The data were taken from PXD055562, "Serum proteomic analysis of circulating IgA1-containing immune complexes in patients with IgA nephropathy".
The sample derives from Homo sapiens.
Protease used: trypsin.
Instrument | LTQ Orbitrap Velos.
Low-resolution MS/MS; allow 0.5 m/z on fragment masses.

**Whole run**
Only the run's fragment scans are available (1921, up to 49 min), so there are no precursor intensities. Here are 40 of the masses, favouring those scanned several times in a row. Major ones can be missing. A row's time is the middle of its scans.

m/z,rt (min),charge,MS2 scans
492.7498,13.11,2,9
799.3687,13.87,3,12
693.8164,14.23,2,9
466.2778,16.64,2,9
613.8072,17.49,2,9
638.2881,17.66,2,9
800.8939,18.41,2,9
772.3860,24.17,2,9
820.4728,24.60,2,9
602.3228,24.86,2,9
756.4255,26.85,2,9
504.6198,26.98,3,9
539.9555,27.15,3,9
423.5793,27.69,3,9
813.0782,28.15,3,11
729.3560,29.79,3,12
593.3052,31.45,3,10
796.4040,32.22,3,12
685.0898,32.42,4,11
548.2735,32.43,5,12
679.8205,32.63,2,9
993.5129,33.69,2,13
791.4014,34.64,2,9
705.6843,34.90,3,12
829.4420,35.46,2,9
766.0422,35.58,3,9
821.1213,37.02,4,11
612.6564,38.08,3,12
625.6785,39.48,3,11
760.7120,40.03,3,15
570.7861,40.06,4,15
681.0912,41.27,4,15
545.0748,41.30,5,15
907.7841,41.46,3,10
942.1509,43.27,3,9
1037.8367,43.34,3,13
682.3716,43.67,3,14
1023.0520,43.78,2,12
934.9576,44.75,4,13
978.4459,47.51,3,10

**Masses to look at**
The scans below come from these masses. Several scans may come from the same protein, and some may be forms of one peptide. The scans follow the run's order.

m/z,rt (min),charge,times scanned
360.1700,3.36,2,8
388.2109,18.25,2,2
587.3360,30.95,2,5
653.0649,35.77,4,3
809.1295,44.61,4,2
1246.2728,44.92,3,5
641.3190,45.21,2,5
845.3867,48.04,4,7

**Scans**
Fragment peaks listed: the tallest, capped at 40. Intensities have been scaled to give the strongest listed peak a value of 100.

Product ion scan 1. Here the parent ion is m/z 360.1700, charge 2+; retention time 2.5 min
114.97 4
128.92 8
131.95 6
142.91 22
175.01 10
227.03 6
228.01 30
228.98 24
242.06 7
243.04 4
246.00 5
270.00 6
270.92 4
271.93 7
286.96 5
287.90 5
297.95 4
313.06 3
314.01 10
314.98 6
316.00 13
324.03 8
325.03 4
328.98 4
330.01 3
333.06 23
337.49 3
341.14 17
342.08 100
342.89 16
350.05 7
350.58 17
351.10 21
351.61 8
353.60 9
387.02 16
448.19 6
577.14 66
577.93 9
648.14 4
Fragment annotation: 175.01: y1 +R, 246.00: y2 +A, 333.06: y3 +S, 448.19: y4 +D, 577.14: y5 +E, 648.14: y6 +A, 142.91: b2 +AA, 271.93: b3 +E, 387.02: b4 +D, 228.01: y2-H2O, 114.97: a2, 351.10: p-H2O^2
Best match: AAEDSAR
Match probability: 85%
Other possibilities: other, 15%

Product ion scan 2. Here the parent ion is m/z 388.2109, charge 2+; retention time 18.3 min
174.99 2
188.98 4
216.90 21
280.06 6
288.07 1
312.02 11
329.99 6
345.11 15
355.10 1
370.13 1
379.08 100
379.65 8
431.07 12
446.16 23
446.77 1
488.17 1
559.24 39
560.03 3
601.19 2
Fragment annotation: 174.99: y1 +R, 288.07: y2 +L, 446.16: y4 +SA, 329.99: b3 +(+42.01)-MVG, 488.17: b5 +SA, 601.19: b6 +L, 312.02: b3-H2O, 379.08: p-H2O^2
Best match: (+42.01)-MVGSALR
Match probability: 35%
Other possibilities: other, 65%
From: Phenylalanine--tRNA ligase, mitochondrial (FARS2, O95363), if the peptide is right

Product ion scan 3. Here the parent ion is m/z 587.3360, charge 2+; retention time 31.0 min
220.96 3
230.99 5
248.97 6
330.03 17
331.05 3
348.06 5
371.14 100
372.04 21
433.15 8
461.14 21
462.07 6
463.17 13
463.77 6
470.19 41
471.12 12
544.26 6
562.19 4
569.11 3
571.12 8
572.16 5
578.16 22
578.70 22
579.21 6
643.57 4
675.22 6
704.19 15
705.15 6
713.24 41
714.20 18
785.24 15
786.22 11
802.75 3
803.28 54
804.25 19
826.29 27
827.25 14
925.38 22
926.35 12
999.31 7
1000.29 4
Fragment annotation: 371.14: y3 +PVR, 803.28: b7, 999.31: b9 +PV, 330.03: b3-NH3, 571.12: b5-H2O, 785.24: b7-H2O, 578.16: p-H2O^2, 372.04: y3 M+1, 804.25: b7 M+1, 1000.29: b9 M+1
Best match: M(+15.99)AKLETLPVR
Match probability: 90%
From: Leucine zipper putative tumor suppressor 3 (LZTS3, O60299)

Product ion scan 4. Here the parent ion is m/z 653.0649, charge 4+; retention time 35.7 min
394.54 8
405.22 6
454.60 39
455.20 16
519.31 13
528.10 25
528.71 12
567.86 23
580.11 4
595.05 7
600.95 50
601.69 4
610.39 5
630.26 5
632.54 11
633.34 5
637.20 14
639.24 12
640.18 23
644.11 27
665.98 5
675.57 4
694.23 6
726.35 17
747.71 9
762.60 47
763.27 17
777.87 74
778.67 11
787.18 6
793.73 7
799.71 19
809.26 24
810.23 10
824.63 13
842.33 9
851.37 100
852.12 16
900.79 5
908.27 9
Fragment annotation: 637.20: y5, 726.35: y12^2, 777.87: y13^2 +C, 851.37: y14^2 +M(+15.99), 900.79: y15^2 +V, 600.95: y15^3, 694.23: b6, 809.26: b7 +D, 405.22: b7^2, 454.60: b8^2 +V, 630.26: b11^2 +M(+15.99)CT, 665.98: b12^2 +A, 810.23: b7 M+1
Best match: LVRPEVDVM(+15.99)CTAFHDNEETFLK
Match probability: 99%
From: Albumin (ALB, P02768)

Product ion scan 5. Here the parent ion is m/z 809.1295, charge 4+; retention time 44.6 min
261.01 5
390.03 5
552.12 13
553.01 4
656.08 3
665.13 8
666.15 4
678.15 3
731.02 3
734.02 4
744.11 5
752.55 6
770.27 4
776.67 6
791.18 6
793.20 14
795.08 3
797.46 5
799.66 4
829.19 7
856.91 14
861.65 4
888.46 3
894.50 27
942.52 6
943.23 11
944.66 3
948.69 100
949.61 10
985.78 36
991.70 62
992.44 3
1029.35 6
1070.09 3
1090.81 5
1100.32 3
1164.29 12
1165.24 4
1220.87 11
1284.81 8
Fragment annotation: 552.12: y5, 665.13: y6 +I, 948.69: y24^3, 991.70: y25^3 +E, 261.01: b2 +FL, 390.03: b3 +E, 1100.32: b18^2, 1164.29: b19^2 +Q, 1220.87: b20^2 +L, 856.91: b21^3 +Q, 985.78: y25-H2O^3, 793.20: y7 or b13^2, 553.01: y5 M+1, 666.15: y6 M+1
Best match: FLEPFDIDDHQQVHCPYDQLQIYANGK
Match probability: 99%
From: Complement C1r subcomponent (C1R, P00736)

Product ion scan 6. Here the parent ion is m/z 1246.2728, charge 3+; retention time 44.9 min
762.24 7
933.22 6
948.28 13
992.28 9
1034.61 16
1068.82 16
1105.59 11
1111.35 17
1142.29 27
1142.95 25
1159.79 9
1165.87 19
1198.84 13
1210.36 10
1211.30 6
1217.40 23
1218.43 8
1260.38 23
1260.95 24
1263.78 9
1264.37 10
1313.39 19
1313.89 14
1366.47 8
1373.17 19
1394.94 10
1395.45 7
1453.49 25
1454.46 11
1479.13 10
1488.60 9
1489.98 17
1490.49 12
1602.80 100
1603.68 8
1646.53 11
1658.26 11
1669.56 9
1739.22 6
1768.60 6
Fragment annotation: 762.24: y6, 948.28: y8 +SV, 1111.35: y9 +Y, 1210.36: y10 +V, 1366.47: y12 +GV, 1453.49: y13 +S, 1669.56: y15 +TD, 1768.60: y16 +V, 1260.95: y23^2, 1373.17: y25^2 +PQ, 1489.98: y27^2 +PH, 1602.80: y29^2 +PQ, 1068.82: y29^3, 1165.87: y31^3 +YQ, 1198.84: y32^3 +V, 992.28: b9, 1217.40: b11 +PQ, 933.22: b17^2, 1034.61: b19^2 +CV, 1142.29: b21^2 +TD, 1264.37: b24^2 +SGV, 1313.39: b25^2 +V, 1394.94: b26^2 +Y, 1488.60: b28^2 +SV, 1646.53: b31^2 +GMQ, 1479.13: b28-H2O^2, 1159.79: b32^3 or y31-H2O^3, 1211.30: y10 M+1, 1218.43: b11 M+1, 1454.46: y13 M+1
Best match: AAVYQPQPHPQPPPYGHCVTDSGVVYSVGMQWLK
Match probability: 90%
From: Fibronectin (FN1, P02751)

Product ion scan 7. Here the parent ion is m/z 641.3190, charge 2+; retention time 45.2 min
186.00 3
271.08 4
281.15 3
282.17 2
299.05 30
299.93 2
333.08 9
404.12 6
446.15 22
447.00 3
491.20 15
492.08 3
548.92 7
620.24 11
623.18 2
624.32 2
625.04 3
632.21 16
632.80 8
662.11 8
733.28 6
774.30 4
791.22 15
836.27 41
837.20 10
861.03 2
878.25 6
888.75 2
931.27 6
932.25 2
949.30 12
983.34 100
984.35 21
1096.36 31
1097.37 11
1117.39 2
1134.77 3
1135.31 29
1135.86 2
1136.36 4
Fragment annotation: 333.08: y2 +WK, 404.12: y3 +A, 491.20: y4 +S, 620.24: y5 +E, 733.28: y6 +L, 836.27: y7 +C, 983.34: y8 +F, 1096.36: y9 +L, 186.00: b2 +NA, 299.05: b3 +L, 446.15: b4 +F, 662.11: b6 +CL, 791.22: b7 +E, 878.25: b8 +S, 949.30: b9 +A, 1135.31: b10 +W, 281.15: b3-H2O, 774.30: b7-NH3, 931.27: b9-H2O, 1117.39: b10-H2O, 271.08: a3, 632.21: p-H2O^2, 447.00: b4 M+1, 837.20: y7 M+1, 984.35: y8 M+1, 1097.37: y9 M+1
Best match: NALFCLESAWK
Match probability: 99%
From: Alpha-2-macroglobulin (A2M, P01023)

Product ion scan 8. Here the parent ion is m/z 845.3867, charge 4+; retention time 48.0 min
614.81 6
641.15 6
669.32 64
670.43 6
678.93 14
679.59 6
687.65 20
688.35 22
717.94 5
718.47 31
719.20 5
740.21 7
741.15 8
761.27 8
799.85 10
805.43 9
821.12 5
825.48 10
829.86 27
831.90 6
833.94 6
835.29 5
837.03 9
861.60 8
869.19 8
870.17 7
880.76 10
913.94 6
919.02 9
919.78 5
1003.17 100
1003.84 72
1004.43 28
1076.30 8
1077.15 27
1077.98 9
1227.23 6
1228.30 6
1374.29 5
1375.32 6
Fragment annotation: 861.60: y16^2, 919.02: y17^2 +D, 1003.17: y19^2 +PA, 669.32: y19^3, 1076.30: y20^2 +M(+15.99), 718.47: y20^3, 761.27: y21^3 +E, 641.15: b6, 740.21: b7 +V, 869.19: b8 +E, 1227.23: b11 +NDE, 1374.29: b12 +M(+15.99), 687.65: b12^2, 1228.30: b11 M+1
Best match: SHCIAEVENDEM(+15.99)PADLPSLAADFVESKDVCK
Match probability: 90%
From: Albumin (ALB, P02768)

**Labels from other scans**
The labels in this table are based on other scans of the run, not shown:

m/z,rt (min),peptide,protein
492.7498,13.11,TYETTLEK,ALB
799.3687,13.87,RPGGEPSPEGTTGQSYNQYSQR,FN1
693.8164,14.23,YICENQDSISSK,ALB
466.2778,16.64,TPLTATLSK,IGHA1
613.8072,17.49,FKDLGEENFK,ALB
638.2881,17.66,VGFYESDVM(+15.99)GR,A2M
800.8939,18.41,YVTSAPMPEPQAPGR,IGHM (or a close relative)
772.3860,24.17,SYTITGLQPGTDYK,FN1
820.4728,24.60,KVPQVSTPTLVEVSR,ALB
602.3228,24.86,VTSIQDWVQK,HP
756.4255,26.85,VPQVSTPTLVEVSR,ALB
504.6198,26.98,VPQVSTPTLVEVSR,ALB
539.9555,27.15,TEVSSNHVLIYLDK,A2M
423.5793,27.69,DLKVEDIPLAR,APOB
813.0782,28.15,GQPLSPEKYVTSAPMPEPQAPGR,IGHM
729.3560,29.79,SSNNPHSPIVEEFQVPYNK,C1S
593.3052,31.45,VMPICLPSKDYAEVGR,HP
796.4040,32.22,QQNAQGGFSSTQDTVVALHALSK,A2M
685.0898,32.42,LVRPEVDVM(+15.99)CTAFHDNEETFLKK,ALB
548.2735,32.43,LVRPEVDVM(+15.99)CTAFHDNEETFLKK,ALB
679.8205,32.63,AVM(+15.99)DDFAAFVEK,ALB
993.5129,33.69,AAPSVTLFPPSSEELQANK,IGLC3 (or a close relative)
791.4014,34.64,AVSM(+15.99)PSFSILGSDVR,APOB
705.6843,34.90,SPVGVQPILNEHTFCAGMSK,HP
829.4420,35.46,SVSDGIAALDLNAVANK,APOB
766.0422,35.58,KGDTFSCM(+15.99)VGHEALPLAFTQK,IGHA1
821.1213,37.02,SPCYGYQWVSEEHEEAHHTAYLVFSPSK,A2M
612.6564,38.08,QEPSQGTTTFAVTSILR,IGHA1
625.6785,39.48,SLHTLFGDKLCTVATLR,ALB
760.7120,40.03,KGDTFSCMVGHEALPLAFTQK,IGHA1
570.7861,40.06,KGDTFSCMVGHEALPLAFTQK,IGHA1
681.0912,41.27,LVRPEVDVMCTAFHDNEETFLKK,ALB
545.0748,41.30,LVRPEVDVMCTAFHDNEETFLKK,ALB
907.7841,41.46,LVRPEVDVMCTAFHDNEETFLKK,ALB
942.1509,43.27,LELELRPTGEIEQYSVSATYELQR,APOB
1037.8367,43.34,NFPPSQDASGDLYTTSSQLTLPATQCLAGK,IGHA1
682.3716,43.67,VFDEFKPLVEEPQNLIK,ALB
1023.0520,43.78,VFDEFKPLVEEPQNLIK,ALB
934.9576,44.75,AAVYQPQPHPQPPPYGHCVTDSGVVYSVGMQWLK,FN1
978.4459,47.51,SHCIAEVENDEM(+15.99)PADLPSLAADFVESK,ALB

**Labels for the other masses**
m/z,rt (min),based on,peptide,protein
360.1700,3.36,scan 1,AAEDSAR,-
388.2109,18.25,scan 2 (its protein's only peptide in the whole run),(+42.01)-MVGSALR (only a guess),"FARS2, if the peptide is right (rests on one peptide)"
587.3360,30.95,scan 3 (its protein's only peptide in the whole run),M(+15.99)AKLETLPVR,LZTS3 (rests on one peptide)
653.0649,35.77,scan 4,LVRPEVDVM(+15.99)CTAFHDNEETFLK,ALB
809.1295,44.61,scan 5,FLEPFDIDDHQQVHCPYDQLQIYANGK,C1R
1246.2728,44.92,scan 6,AAVYQPQPHPQPPPYGHCVTDSGVVYSVGMQWLK,FN1
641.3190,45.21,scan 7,NALFCLESAWK,A2M
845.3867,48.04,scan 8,SHCIAEVENDEM(+15.99)PADLPSLAADFVESKDVCK,ALB

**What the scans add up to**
- Scans 4 and 8: 2 peptides of Albumin (ALB, P02768). These scans cover residues 139-160 and 311-341 of its 609 residues.